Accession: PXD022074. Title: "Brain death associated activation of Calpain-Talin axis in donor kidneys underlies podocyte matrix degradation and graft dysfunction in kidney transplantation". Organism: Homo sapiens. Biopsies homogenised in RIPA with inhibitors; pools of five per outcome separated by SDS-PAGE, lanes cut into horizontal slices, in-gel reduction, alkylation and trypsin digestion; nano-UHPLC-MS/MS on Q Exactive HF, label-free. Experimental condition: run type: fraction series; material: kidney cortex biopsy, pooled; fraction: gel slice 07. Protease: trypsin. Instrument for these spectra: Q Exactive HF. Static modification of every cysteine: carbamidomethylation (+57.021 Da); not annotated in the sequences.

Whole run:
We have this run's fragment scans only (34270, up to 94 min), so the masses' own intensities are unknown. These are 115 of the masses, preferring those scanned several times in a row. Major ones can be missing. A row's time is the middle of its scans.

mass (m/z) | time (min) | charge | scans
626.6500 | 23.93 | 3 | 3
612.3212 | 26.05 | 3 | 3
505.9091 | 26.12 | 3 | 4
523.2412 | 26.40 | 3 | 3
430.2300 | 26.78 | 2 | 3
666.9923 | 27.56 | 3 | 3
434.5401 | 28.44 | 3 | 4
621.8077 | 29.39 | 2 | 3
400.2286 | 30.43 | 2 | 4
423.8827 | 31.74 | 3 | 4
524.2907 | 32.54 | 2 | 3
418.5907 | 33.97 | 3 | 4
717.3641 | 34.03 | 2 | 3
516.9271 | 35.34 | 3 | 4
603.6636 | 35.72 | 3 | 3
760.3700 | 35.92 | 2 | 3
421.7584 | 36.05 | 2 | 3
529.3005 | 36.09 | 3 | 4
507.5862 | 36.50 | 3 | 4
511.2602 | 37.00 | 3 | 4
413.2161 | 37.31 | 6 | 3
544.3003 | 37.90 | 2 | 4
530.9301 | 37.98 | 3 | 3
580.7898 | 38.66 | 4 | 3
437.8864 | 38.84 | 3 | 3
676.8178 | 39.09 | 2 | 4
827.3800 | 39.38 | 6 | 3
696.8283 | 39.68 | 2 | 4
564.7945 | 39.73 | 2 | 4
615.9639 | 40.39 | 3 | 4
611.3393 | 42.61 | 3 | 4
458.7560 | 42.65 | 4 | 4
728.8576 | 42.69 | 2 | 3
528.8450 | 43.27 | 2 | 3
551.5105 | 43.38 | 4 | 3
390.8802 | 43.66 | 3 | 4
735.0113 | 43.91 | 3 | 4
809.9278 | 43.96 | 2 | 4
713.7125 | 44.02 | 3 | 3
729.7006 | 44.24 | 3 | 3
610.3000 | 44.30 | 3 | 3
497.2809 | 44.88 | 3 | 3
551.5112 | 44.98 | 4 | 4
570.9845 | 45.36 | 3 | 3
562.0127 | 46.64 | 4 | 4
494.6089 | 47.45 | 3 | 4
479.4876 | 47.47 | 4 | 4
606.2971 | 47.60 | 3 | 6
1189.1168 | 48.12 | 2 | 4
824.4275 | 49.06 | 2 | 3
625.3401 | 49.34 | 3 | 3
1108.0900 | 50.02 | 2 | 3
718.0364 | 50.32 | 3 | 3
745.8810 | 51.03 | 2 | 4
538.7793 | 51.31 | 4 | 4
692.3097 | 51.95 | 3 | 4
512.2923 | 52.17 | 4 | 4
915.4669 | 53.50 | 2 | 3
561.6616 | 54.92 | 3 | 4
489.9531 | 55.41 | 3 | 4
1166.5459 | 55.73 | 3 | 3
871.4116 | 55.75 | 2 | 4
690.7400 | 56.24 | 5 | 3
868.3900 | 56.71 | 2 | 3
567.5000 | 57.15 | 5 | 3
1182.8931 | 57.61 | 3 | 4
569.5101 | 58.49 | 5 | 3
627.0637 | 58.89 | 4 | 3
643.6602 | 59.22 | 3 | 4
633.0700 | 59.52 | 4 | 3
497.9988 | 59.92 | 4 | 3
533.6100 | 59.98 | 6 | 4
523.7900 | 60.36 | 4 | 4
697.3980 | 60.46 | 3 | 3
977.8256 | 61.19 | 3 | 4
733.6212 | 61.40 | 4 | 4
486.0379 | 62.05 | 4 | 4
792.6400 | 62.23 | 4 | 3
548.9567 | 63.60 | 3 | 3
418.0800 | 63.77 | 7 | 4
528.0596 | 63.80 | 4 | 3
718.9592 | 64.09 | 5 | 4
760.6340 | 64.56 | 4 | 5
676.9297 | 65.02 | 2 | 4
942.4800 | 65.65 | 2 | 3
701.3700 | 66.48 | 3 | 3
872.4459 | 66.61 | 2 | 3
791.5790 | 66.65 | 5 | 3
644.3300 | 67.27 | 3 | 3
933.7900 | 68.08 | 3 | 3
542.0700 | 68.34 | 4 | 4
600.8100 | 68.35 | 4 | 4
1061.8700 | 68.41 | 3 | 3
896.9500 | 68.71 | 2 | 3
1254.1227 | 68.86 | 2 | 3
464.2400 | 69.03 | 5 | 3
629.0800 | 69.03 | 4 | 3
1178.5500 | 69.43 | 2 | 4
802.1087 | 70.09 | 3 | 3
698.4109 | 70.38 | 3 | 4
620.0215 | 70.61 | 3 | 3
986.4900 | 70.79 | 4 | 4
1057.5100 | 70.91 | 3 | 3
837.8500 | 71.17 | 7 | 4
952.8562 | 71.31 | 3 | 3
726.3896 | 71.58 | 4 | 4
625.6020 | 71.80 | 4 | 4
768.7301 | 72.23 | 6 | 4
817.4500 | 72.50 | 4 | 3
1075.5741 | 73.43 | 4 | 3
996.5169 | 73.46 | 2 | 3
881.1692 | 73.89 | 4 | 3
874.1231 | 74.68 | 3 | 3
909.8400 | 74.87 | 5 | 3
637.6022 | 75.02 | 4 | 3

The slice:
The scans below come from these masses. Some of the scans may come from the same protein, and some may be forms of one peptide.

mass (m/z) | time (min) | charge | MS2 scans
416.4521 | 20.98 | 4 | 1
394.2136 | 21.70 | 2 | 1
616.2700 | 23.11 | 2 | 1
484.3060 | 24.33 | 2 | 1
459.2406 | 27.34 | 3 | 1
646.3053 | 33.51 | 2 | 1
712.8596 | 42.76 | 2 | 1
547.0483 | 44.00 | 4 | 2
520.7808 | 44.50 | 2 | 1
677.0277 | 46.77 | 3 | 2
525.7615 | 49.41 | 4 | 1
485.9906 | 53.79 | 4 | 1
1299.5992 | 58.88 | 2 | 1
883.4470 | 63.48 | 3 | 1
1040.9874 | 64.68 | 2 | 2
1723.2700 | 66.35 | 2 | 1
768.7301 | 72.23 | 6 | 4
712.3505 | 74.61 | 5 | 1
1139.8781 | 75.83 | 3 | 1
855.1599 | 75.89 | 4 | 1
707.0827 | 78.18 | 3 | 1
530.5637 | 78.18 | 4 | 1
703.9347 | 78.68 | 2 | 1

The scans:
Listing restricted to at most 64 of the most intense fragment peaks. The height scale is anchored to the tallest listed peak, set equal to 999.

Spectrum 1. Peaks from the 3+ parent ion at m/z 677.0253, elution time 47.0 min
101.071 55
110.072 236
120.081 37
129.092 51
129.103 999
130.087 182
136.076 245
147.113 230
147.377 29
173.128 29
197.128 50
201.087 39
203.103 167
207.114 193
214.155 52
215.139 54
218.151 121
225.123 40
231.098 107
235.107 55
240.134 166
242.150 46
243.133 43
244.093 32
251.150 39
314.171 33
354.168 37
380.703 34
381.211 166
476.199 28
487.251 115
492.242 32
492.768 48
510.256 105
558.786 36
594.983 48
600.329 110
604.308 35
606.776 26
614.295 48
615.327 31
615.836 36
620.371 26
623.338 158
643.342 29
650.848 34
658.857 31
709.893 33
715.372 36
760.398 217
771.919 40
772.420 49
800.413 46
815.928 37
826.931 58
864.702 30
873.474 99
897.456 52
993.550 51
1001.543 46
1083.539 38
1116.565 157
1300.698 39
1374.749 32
Proposed peptide: TEKQLEAIDQLHLEYAK
Confidence: 0.99
From: Alpha-actinin-4 (ACTN4, O43707)
Fragment annotation:
101.071: imm Q
110.072: imm H
129.103: y1-H2O
130.087: y1-NH3
136.076: imm Y
147.113: y1
201.087: int EA
203.103: a2
207.114: int YA-CO
214.155: int QL-CO
215.139: int LE-CO
218.151: y2
225.123: int LE-H2O
231.098: b2
235.107: int YA
242.150: int QL
243.133: int LE
244.093: int DQ
251.150: int LH
314.171: int LEA
380.703: y6^2
381.211: y3
487.251: b4
492.242: y4-H2O
492.768: y8-NH3^2
510.256: y4
558.786: y9^2
600.329: b5
615.327: y10^2
623.338: y5
643.342: y16^3
650.848: y11^2
715.372: y12^2
760.398: y6
771.919: y13^2
772.420: a7
800.413: b7
815.928: b14-H2O^2
826.931: y14-H2O^2
873.474: y7
897.456: b15-H2O^2
1001.543: y8
1116.565: y9
1300.698: y11

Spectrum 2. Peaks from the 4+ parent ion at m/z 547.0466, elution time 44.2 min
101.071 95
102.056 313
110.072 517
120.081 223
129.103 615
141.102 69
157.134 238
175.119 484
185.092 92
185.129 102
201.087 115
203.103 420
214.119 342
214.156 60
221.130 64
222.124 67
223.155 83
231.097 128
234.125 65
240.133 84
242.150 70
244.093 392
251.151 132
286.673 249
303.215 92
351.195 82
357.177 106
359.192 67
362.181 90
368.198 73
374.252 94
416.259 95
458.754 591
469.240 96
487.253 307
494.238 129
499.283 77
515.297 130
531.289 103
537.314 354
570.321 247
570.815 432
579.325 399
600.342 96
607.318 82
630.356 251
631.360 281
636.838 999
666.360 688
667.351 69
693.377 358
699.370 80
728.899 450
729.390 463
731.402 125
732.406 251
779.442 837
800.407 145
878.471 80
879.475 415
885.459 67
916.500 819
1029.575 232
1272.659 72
Relative to scan 1, the neutral mass is about 156.10 Da heavier. Shared peaks include that scan's b2, b4, b5 and b7. Moved by the same mass: that scan's y1 to 303.215 (y2 here), y2 to 374.252 (y3 here), y3 to 537.314 (y4 here), y4 to 666.360 (y5 here), y5 to 779.442 (y6 here).
Proposed peptide: TEKQLEAIDQLHLEYAKR
Confidence: 0.99
From: Alpha-actinin-4 (ACTN4, O43707)
Fragment annotation:
101.071: imm Q
102.056: imm E
110.072: imm H
157.134: int AI-CO
175.119: y1
185.129: int AI
201.087: int EA
203.103: a2
214.156: int QL-CO
223.155: int LH-CO
231.097: b2
242.150: int QL
244.093: int DQ
251.151: int LH
303.215: y2
357.177: int IDQ
359.192: b3
374.252: y3
458.754: y7^2
469.240: b4-H2O
487.253: b4
494.238: int DQLH
515.297: y8^2
537.314: y4
570.321: y9-H2O^2
570.815: y9-NH3^2
579.325: y9^2
600.342: b5
636.838: y10^2
666.360: y5
693.377: y11^2
728.899: y12^2
779.442: y6
800.407: b7
916.500: y7
1029.575: y8
1272.659: y10

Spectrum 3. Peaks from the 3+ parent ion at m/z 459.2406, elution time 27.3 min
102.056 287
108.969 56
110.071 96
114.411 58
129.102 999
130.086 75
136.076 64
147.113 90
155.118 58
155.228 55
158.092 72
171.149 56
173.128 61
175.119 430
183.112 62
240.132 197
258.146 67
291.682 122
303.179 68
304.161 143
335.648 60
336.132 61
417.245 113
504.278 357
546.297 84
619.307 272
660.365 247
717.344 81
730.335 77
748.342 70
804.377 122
Proposed peptide: EKKELEDSLER
Confidence: 0.98
From: Huntingtin-interacting protein 1 (HIP1, O00291)
Fragment annotation:
102.056: a1
158.092: y1-NH3
175.119: y1
240.132: b2-H2O
258.146: b2
304.161: y2
417.245: y3
504.278: y4
619.307: y5
730.335: y6-H2O
748.342: y6

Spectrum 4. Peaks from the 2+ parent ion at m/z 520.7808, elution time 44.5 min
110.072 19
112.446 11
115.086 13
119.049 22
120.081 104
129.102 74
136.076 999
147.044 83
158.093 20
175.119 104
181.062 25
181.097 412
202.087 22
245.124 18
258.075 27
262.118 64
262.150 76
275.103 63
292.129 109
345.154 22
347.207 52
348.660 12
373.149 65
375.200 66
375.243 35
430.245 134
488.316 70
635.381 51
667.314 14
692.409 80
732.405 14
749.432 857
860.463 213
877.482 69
Proposed peptide: YQGGFLISR
Confidence: 0.99
From: Puromycin-sensitive aminopeptidase (NPEPPS, P55786)
Fragment annotation:
120.081: imm F
136.076: imm Y
158.093: y1-NH3
175.119: y1
245.124: y2-NH3
262.118: int GGF
262.150: y2
275.103: b2-NH3
292.129: b2
375.200: int GGFL
430.245: y8-H2O^2
488.316: y4
635.381: y5
692.409: y6
732.405: y7-NH3
749.432: y7
860.463: y8-NH3
877.482: y8

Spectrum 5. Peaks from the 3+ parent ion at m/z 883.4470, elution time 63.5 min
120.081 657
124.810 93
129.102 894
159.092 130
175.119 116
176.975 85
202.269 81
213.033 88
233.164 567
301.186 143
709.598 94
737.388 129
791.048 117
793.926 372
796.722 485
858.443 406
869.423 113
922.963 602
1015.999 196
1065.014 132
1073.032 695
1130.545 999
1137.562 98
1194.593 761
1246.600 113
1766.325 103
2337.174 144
Proposed peptide: FIKDNWEELYNRYQGGFLISR
Confidence: 0.99
From: Puromycin-sensitive aminopeptidase (NPEPPS, P55786)
Fragment annotation:
120.081: imm F
159.092: imm W
175.119: y1
233.164: a2
737.388: y12^2
793.926: y13^2
858.443: y14^2
922.963: y15^2
1015.999: y16^2
1073.032: y17^2
1130.545: y18^2
1137.562: b18^2
1194.593: y19^2

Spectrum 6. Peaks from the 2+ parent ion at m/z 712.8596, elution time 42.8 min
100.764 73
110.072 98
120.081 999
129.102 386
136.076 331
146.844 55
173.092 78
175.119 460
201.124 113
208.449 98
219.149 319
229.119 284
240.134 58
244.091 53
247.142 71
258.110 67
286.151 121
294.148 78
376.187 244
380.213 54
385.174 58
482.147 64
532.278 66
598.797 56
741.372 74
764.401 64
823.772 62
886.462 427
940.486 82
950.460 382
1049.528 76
Proposed peptide: IDFVGELNDKM(ox)K
Confidence: 0.99
From: Puromycin-sensitive aminopeptidase (NPEPPS, P55786) (or a close relative)
Fragment annotation:
120.081: imm F
129.102: y1-H2O
201.124: a2
219.149: int FV-CO
229.119: b2
247.142: int FV
294.148: y2
376.187: b3
532.278: b5
598.797: y10^2
764.401: y6
886.462: y8-CH4SO
950.460: y8
1049.528: y9

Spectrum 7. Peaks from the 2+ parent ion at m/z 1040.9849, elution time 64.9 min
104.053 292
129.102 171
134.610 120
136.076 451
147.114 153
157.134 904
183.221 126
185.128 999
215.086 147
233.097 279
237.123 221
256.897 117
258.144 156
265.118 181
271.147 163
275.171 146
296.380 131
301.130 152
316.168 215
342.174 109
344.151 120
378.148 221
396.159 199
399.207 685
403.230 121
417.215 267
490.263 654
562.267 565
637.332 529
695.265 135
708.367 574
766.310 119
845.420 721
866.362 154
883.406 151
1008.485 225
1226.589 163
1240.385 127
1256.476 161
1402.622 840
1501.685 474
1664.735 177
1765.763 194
Proposed peptide: AIMTYVSCYYHAFAGAQK
Confidence: 0.90
From: a variant or close relative of Alpha-actinin-4 (ACTN4, O43707)
Fragment annotation:
104.053: imm M
129.102: y1-H2O
136.076: imm Y
147.114: y1
157.134: a2
185.128: b2
215.086: int MT-H2O
233.097: int MT
237.123: int TY-CO
258.144: y2-NH3
265.118: int TY
275.171: y2
301.130: int YH
316.168: b3
378.148: int MTY-H2O
396.159: int MTY
399.207: b4-H2O
403.230: y4
417.215: b4
562.267: b5-H2O
883.406: y15^2
1402.622: y12
1501.685: y13
1664.735: y14

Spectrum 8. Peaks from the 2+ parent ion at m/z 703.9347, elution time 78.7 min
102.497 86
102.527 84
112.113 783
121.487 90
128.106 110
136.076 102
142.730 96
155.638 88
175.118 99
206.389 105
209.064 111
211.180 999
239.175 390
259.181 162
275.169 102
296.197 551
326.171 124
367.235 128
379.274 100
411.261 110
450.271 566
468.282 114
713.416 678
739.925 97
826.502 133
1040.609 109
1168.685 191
Proposed peptide: (+26)-VLGATLLPDLIQK
Confidence: 0.90
From: Puromycin-sensitive aminopeptidase (NPEPPS, P55786)
Fragment annotation:
211.180: a2
239.175: b2
275.169: y2
296.197: b3
326.171: int LPD
367.235: b4
450.271: b5-H2O
468.282: b5
713.416: y6
826.502: y7
1168.685: y11

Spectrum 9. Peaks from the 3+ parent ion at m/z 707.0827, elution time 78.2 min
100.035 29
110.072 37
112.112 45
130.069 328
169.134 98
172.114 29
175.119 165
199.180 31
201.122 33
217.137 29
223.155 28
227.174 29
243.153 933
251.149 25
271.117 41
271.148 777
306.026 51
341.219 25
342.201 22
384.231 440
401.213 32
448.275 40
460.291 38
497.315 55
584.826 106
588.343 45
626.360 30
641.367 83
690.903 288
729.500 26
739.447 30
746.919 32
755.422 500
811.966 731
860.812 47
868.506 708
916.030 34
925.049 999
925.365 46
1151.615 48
Proposed peptide: (+26)-LMLLLEVISGERLPKPER
Confidence: 0.85
From: Alpha-actinin-4 (ACTN4, O43707)
Fragment annotation:
112.112: a1
175.119: y1
199.180: int LL-CO
201.122: int IS
227.174: int LL
243.153: a2
271.148: b2
342.201: int LEV
384.231: b3
401.213: y3
448.275: y7^2
497.315: b4
584.826: y10^2
626.360: y5
641.367: y11^2
690.903: b12^2
739.447: b6
755.422: y13^2
811.966: y14^2
868.506: y15^2
925.049: y16^2
1151.615: y10-NH3

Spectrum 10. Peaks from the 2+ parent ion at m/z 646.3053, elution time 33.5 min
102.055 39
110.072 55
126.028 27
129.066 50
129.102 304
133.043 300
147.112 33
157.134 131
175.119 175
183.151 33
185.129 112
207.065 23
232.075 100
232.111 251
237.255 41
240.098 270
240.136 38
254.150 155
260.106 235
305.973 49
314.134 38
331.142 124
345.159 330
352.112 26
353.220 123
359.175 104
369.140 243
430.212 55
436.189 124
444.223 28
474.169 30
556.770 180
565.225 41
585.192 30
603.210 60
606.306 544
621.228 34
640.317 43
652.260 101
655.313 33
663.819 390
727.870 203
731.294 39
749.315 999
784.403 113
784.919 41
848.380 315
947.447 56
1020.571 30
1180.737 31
Proposed peptide: IACVVPSECEK
Confidence: 0.99
From: Sodium/glucose cotransporter 1 (SLC5A1, P13866)
Fragment annotation:
102.055: imm E
129.102: y1-H2O
133.043: imm C(cam)
147.112: y1
157.134: a2
185.129: b2
314.134: int PSE
331.142: int ACV
345.159: b3
359.175: int CVV
430.212: int ACVV
436.189: y3
444.223: b4
565.225: y4
603.210: int PSECE
652.260: y5
731.294: y6-H2O
749.315: y6
848.380: y7
947.447: y8

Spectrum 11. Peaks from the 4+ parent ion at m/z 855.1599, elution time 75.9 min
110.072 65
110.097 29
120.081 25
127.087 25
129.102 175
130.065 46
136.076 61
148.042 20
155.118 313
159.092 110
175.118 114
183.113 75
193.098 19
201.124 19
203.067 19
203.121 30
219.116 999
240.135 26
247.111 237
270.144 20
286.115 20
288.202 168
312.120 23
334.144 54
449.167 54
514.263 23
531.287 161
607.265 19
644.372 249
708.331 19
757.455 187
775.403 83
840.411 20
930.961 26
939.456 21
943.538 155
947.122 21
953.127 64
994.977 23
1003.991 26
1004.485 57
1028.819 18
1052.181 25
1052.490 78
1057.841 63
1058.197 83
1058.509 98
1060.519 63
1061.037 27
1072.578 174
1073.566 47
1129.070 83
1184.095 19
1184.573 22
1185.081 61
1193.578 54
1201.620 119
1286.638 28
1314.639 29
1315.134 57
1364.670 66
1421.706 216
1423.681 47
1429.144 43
Proposed peptide: M(ox)VSDINNGWQHLEQAEKGYEEWLLNEIR
Confidence: 0.99
From: Alpha-actinin-4 (ACTN4, O43707)
Fragment annotation:
110.072: imm H
136.076: imm Y
159.092: imm W
175.118: y1
183.113: b2-CH4SO
203.067: int SD
219.116: a2
247.111: b2
270.144: b3-CH4SO
286.115: int NNG
288.202: y2
334.144: b3
449.167: b4
514.263: y4-NH3
531.287: y4
644.372: y5
757.455: y6
775.403: y12^2
930.961: y15-NH3^2
943.538: y7
994.977: y16-H2O^2
1003.991: y16^2
1004.485: y16^2 13C
1028.819: y25^3
1057.841: y26^3
1072.578: y8
1129.070: y18^2
1184.095: y19-H2O^2
1201.620: y9
1314.639: y21^2
1315.134: y21^2 13C
1364.670: y10
1421.706: y11

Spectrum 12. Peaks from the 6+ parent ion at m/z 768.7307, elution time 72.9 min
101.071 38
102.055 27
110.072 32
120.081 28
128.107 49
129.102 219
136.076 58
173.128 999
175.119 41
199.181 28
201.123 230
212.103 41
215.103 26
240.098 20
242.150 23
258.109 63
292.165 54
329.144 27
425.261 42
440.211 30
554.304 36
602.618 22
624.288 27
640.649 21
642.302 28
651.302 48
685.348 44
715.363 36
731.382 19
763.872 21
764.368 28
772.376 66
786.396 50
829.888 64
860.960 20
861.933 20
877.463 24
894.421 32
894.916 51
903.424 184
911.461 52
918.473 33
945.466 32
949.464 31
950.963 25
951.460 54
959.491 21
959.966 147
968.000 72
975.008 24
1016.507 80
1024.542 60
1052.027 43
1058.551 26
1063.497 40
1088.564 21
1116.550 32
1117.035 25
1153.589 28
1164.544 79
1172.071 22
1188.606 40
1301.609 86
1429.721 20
Proposed peptide: SIVDYKPNLDLLEQQHQLIQEALIFDNKHTNYTMEHIR
Confidence: 0.90
From: Alpha-actinin-4 (ACTN4, O43707)
Fragment annotation:
101.071: imm Q
102.055: imm E
110.072: imm H
120.081: imm F
136.076: imm Y
173.128: a2
175.119: y1
201.123: b2
212.103: int PN
215.103: int VD
240.098: int EQ-H2O
242.150: int QL
258.109: int EQ
292.165: int YK
329.144: int QEA
425.261: y3
440.211: int PNLD
554.304: y4
602.618: y14^3
642.302: y10-H2O^2
651.302: y10^2
685.348: y5
715.363: y11^2
763.872: y12-NH3^2
764.368: y12-NH3^2 13C
772.376: y12^2
786.396: y6
829.888: y13^2
894.421: y14-H2O^2
894.916: y14-NH3^2
903.424: y14^2
949.464: y7
950.963: y15-H2O^2
951.460: y15-NH3^2
959.966: y15^2
1016.507: y16^2
1052.027: y17^2
1063.497: y8
1116.550: y18^2
1164.544: y9
1172.071: y19-NH3^2
1301.609: y10

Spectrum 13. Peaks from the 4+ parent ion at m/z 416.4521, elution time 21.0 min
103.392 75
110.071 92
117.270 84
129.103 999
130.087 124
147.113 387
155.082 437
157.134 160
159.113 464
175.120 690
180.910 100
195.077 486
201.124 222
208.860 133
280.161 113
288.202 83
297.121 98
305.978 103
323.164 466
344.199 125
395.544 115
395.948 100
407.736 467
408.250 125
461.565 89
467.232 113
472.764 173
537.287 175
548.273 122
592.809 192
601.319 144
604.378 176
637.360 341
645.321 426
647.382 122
Proposed peptide: QADM(ox)QEEKNRIER
Confidence: 0.99
From: Puromycin-sensitive aminopeptidase (NPEPPS, P55786)
Fragment annotation:
175.120: y1
297.121: b3-H2O
344.199: y5^2
408.250: y6^2
472.764: y7^2
537.287: y8^2
592.809: y9-NH3^2
601.319: y9^2

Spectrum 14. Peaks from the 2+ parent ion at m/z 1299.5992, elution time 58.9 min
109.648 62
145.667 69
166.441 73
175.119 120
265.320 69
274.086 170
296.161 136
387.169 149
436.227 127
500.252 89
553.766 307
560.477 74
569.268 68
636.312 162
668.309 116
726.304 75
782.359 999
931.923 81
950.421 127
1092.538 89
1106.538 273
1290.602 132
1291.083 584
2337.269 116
Proposed peptide: (ac)-ACLISLGYDVENDRQGEAEFNR
Confidence: 0.40
From: Alpha-actinin-4 (ACTN4, O43707), if the peptide is right
Fragment annotation:
175.119: y1
274.086: b2
387.169: b3
436.227: y3
500.252: b4
569.268: b5-H2O
636.312: y5
668.309: y11^2
782.359: y13^2
950.421: y8
1106.538: y9
1290.602: p-H2O^2
1291.083: p-NH3^2

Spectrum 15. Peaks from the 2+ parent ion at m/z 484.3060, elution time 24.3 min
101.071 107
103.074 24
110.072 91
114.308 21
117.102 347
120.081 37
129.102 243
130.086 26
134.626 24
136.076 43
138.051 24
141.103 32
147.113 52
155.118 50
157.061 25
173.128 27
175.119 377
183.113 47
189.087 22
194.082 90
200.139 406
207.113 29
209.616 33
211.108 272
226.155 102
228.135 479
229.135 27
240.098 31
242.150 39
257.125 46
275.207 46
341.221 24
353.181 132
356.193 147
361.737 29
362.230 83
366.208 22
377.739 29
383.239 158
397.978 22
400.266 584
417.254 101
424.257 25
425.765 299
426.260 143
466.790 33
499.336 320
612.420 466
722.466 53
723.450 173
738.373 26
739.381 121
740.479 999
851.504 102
Proposed peptide: VQQLVPKR
Confidence: 0.99
From: Alpha-actinin-4 (ACTN4, O43707)
Fragment annotation:
101.071: imm Q
175.119: y1
200.139: a2
211.108: b2-NH3
226.155: int PK
228.135: b2
242.150: int QL
257.125: int QQ
341.221: int QLV
356.193: b3
362.230: y6-NH3^2
383.239: y3-NH3
400.266: y3
426.260: y7-NH3^2
499.336: y4
612.420: y5
723.450: y6-NH3
740.479: y6
851.504: y7-NH3

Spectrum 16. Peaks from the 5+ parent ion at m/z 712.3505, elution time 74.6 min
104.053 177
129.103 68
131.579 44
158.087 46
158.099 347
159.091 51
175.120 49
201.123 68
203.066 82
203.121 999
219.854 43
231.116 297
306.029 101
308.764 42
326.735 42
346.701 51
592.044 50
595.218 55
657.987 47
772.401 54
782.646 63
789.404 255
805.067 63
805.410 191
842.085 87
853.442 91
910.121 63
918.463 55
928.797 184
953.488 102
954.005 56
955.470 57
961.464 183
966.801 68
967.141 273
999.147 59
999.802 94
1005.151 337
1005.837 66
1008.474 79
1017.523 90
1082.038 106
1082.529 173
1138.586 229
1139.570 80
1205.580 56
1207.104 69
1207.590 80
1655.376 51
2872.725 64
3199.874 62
Proposed peptide: MVSDINNGWQHLEQAEKGYEEWLLNEIRR
Confidence: 0.90
From: Alpha-actinin-4 (ACTN4, O43707)
Fragment annotation:
104.053: imm M
159.091: imm W
175.120: y1
203.066: int SD
203.121: a2
231.116: b2
789.404: y12^2
805.067: y19^3
853.442: y13^2
928.797: y22^3
953.488: y15^2
966.801: y23^3
1017.523: y16^2
1082.038: y17^2
1138.586: y18^2
1207.104: y19^2

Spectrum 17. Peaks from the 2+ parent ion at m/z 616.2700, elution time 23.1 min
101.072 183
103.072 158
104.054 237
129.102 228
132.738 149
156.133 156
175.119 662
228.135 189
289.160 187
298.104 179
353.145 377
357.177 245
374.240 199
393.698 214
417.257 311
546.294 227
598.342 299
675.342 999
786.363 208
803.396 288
Proposed peptide: (pyro)-QADMQEEKNR
Confidence: 0.99
From: Puromycin-sensitive aminopeptidase (NPEPPS, P55786)
Fragment annotation:
101.072: imm Q
104.054: imm M
175.119: y1
289.160: y2
298.104: b3
393.698: y6-NH3^2
417.257: y3
546.294: y4
675.342: y5
786.363: y6-NH3
803.396: y6

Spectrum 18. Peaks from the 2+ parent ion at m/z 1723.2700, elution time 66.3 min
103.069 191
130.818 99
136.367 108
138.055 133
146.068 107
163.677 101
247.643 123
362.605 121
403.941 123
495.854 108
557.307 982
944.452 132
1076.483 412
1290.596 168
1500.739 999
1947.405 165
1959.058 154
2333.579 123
Proposed peptide: FCAGGSYVGEDCPQWMVPITISTSEDPNQAK with an M+1 precursor
Confidence: 0.60
From: Puromycin-sensitive aminopeptidase (NPEPPS, P55786), if the peptide is right
Fragment annotation:
557.307: y5
1076.483: y10
1290.596: y12
1500.739: y14

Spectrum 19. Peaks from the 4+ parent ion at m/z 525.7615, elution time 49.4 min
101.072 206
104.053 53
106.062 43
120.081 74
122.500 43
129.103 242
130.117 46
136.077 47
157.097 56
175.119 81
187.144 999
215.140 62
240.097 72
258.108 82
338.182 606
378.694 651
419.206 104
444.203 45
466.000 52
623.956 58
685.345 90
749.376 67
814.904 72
Proposed peptide: TIQEMQQKLEDFRDYR
Confidence: 0.90
From: Alpha-actinin-4 (ACTN4, O43707)
Fragment annotation:
101.072: imm Q
104.053: imm M
120.081: imm F
136.077: imm Y
175.119: y1
187.144: a2
215.140: b2
240.097: int QE-H2O
258.108: int QE
338.182: y2
378.694: y5^2
419.206: int DFR
685.345: y10^2
749.376: y11^2
814.904: y12^2

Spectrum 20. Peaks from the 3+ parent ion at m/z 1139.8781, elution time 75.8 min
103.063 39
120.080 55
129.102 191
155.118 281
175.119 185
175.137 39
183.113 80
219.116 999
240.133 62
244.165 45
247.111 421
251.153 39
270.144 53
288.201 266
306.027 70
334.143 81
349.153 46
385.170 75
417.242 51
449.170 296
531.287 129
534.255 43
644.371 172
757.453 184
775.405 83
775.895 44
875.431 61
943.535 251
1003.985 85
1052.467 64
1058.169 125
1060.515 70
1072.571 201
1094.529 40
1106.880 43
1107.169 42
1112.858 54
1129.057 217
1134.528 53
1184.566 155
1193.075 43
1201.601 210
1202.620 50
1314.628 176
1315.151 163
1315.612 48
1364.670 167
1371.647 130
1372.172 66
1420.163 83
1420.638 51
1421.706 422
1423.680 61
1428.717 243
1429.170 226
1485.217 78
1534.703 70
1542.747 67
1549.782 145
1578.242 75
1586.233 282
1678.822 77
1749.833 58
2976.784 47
The same neutral mass as scan 11, in a different charge state and at about the same time. The peaks in common include that scan's y8, y9, y10, y11, y12^2, y16^2, y18^2 and y21^2.
Proposed peptide: M(ox)VSDINNGWQHLEQAEKGYEEWLLNEIR
Confidence: 0.99
From: Alpha-actinin-4 (ACTN4, O43707)
Fragment annotation:
175.119: y1
183.113: b2-CH4SO
219.116: a2
247.111: b2
270.144: b3-CH4SO
288.201: y2
334.143: b3
385.170: b4-CH4SO
417.242: y3
449.170: b4
531.287: y4
644.371: y5
757.453: y6
775.405: y12^2
875.431: y14^2
943.535: y7
1003.985: y16^2
1060.515: y17^2
1072.571: y8
1129.057: y18^2
1184.566: y19-NH3^2
1193.075: y19^2
1201.601: y9
1314.628: y21^2
1364.670: y10
1371.647: y22^2
1420.163: y23-NH3^2
1421.706: y11
1428.717: y23^2
1485.217: y24^2
1542.747: y25^2
1549.782: y12
1586.233: y26^2
1678.822: y13
1749.833: y14

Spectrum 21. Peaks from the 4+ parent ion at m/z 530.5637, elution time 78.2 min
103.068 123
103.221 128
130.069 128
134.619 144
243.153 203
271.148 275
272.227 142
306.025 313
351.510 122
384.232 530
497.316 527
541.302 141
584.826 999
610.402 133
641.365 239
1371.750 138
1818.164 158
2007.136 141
Proposed peptide: (+26)-LMLLLEVISGERLPKPER
Confidence: 0.40
From: Alpha-actinin-4 (ACTN4, O43707), if the peptide is right
Fragment annotation:
243.153: a2
271.148: b2
384.232: b3
497.316: b4
584.826: y10^2
610.402: b5
641.365: y11^2

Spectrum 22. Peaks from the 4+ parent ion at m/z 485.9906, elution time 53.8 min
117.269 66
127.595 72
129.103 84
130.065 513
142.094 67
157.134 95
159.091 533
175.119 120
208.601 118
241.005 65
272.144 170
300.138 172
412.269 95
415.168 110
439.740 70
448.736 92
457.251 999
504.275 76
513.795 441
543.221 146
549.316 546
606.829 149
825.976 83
Proposed peptide: (+26)-ICDQWDALGSLTHSRR
Confidence: 0.90
From: Alpha-actinin-4 (ACTN4, O43707)
Fragment annotation:
159.091: imm W
175.119: y1
272.144: a2
300.138: b2
415.168: b3
448.736: y8-NH3^2
457.251: y8^2
513.795: y9^2
543.221: b4
549.316: y10^2
606.829: y11^2

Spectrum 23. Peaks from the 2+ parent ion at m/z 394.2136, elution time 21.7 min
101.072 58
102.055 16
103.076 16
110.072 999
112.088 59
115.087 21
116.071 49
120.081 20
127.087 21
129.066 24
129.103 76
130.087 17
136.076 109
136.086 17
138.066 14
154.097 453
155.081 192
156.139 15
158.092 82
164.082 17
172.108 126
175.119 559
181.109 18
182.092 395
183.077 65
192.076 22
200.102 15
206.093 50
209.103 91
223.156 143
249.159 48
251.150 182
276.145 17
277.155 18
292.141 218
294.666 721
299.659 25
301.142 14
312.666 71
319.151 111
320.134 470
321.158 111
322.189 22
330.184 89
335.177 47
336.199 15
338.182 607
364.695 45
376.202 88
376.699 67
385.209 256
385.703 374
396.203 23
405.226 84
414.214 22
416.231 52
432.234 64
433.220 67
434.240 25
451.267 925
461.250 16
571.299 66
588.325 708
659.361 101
Proposed peptide: GAAEAGRR
Confidence: 0.45
Close rivals: QAERGAR (prob. 0.05)
More than one sequence is compatible with the scan.
Fragment annotation, taking the likeliest candidate:
101.072: a2
102.055: imm E
112.088: imm R-NH3
129.066: b2
158.092: y1-NH3
172.108: a3
175.119: y1
182.092: b3-H2O
200.102: b3
294.666: y5^2
330.184: y6^2
385.209: p-H2O^2
385.703: p-NH3^2
571.299: y5-NH3
588.325: y5
659.361: y6

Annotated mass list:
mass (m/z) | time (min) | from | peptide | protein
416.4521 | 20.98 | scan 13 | QADM(ox)QEEKNRIER | NPEPPS
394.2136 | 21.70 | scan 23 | GAAEAGRR (only a guess) | -
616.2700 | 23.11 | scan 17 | (pyro)-QADMQEEKNR | NPEPPS
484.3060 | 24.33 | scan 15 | VQQLVPKR | ACTN4
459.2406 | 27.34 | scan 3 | EKKELEDSLER | HIP1
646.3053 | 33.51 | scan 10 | IACVVPSECEK | SLC5A1
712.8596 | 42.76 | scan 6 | IDFVGELNDKM(ox)K | NPEPPS (or a close relative)
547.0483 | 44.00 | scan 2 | TEKQLEAIDQLHLEYAKR | ACTN4
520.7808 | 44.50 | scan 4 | YQGGFLISR | NPEPPS
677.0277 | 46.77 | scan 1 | TEKQLEAIDQLHLEYAK | ACTN4
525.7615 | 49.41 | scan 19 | TIQEMQQKLEDFRDYR | ACTN4
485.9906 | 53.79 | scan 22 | (+26)-ICDQWDALGSLTHSRR | ACTN4
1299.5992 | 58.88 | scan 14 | (ac)-ACLISLGYDVENDRQGEAEFNR (only a guess) | ACTN4, if the peptide is right
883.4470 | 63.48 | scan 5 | FIKDNWEELYNRYQGGFLISR | NPEPPS
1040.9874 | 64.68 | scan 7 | AIMTYVSCYYHAFAGAQK | a variant or close relative of ACTN4
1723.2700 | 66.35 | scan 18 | FCAGGSYVGEDCPQWMVPITISTSEDPNQAK with an M+1 precursor (uncertain) | NPEPPS, if the peptide is right
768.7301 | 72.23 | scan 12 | SIVDYKPNLDLLEQQHQLIQEALIFDNKHTNYTMEHIR | ACTN4
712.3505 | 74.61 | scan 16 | MVSDINNGWQHLEQAEKGYEEWLLNEIRR | ACTN4
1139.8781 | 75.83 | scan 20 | M(ox)VSDINNGWQHLEQAEKGYEEWLLNEIR | ACTN4
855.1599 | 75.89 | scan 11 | M(ox)VSDINNGWQHLEQAEKGYEEWLLNEIR | ACTN4
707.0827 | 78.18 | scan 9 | (+26)-LMLLLEVISGERLPKPER | ACTN4
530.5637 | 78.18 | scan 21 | (+26)-LMLLLEVISGERLPKPER (only a guess) | ACTN4, if the peptide is right
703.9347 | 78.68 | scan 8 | (+26)-VLGATLLPDLIQK | NPEPPS

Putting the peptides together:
- Scans 1, 2, 7, 9, 11, 12, 15, 16, 19, 20 and 22: 10 peptides of Alpha-actinin-4 (ACTN4, O43707) or of its close relatives. Scans 14 and 21 may belong here too.
- Scans 4, 5, 6, 8, 13 and 17: 6 peptides of Puromycin-sensitive aminopeptidase (NPEPPS, P55786). These scans cover residues 146-157, 769-794 and 830-850 of its 919 residues. 1 of the peptides could also come from a close relative. Scan 18 may belong here too.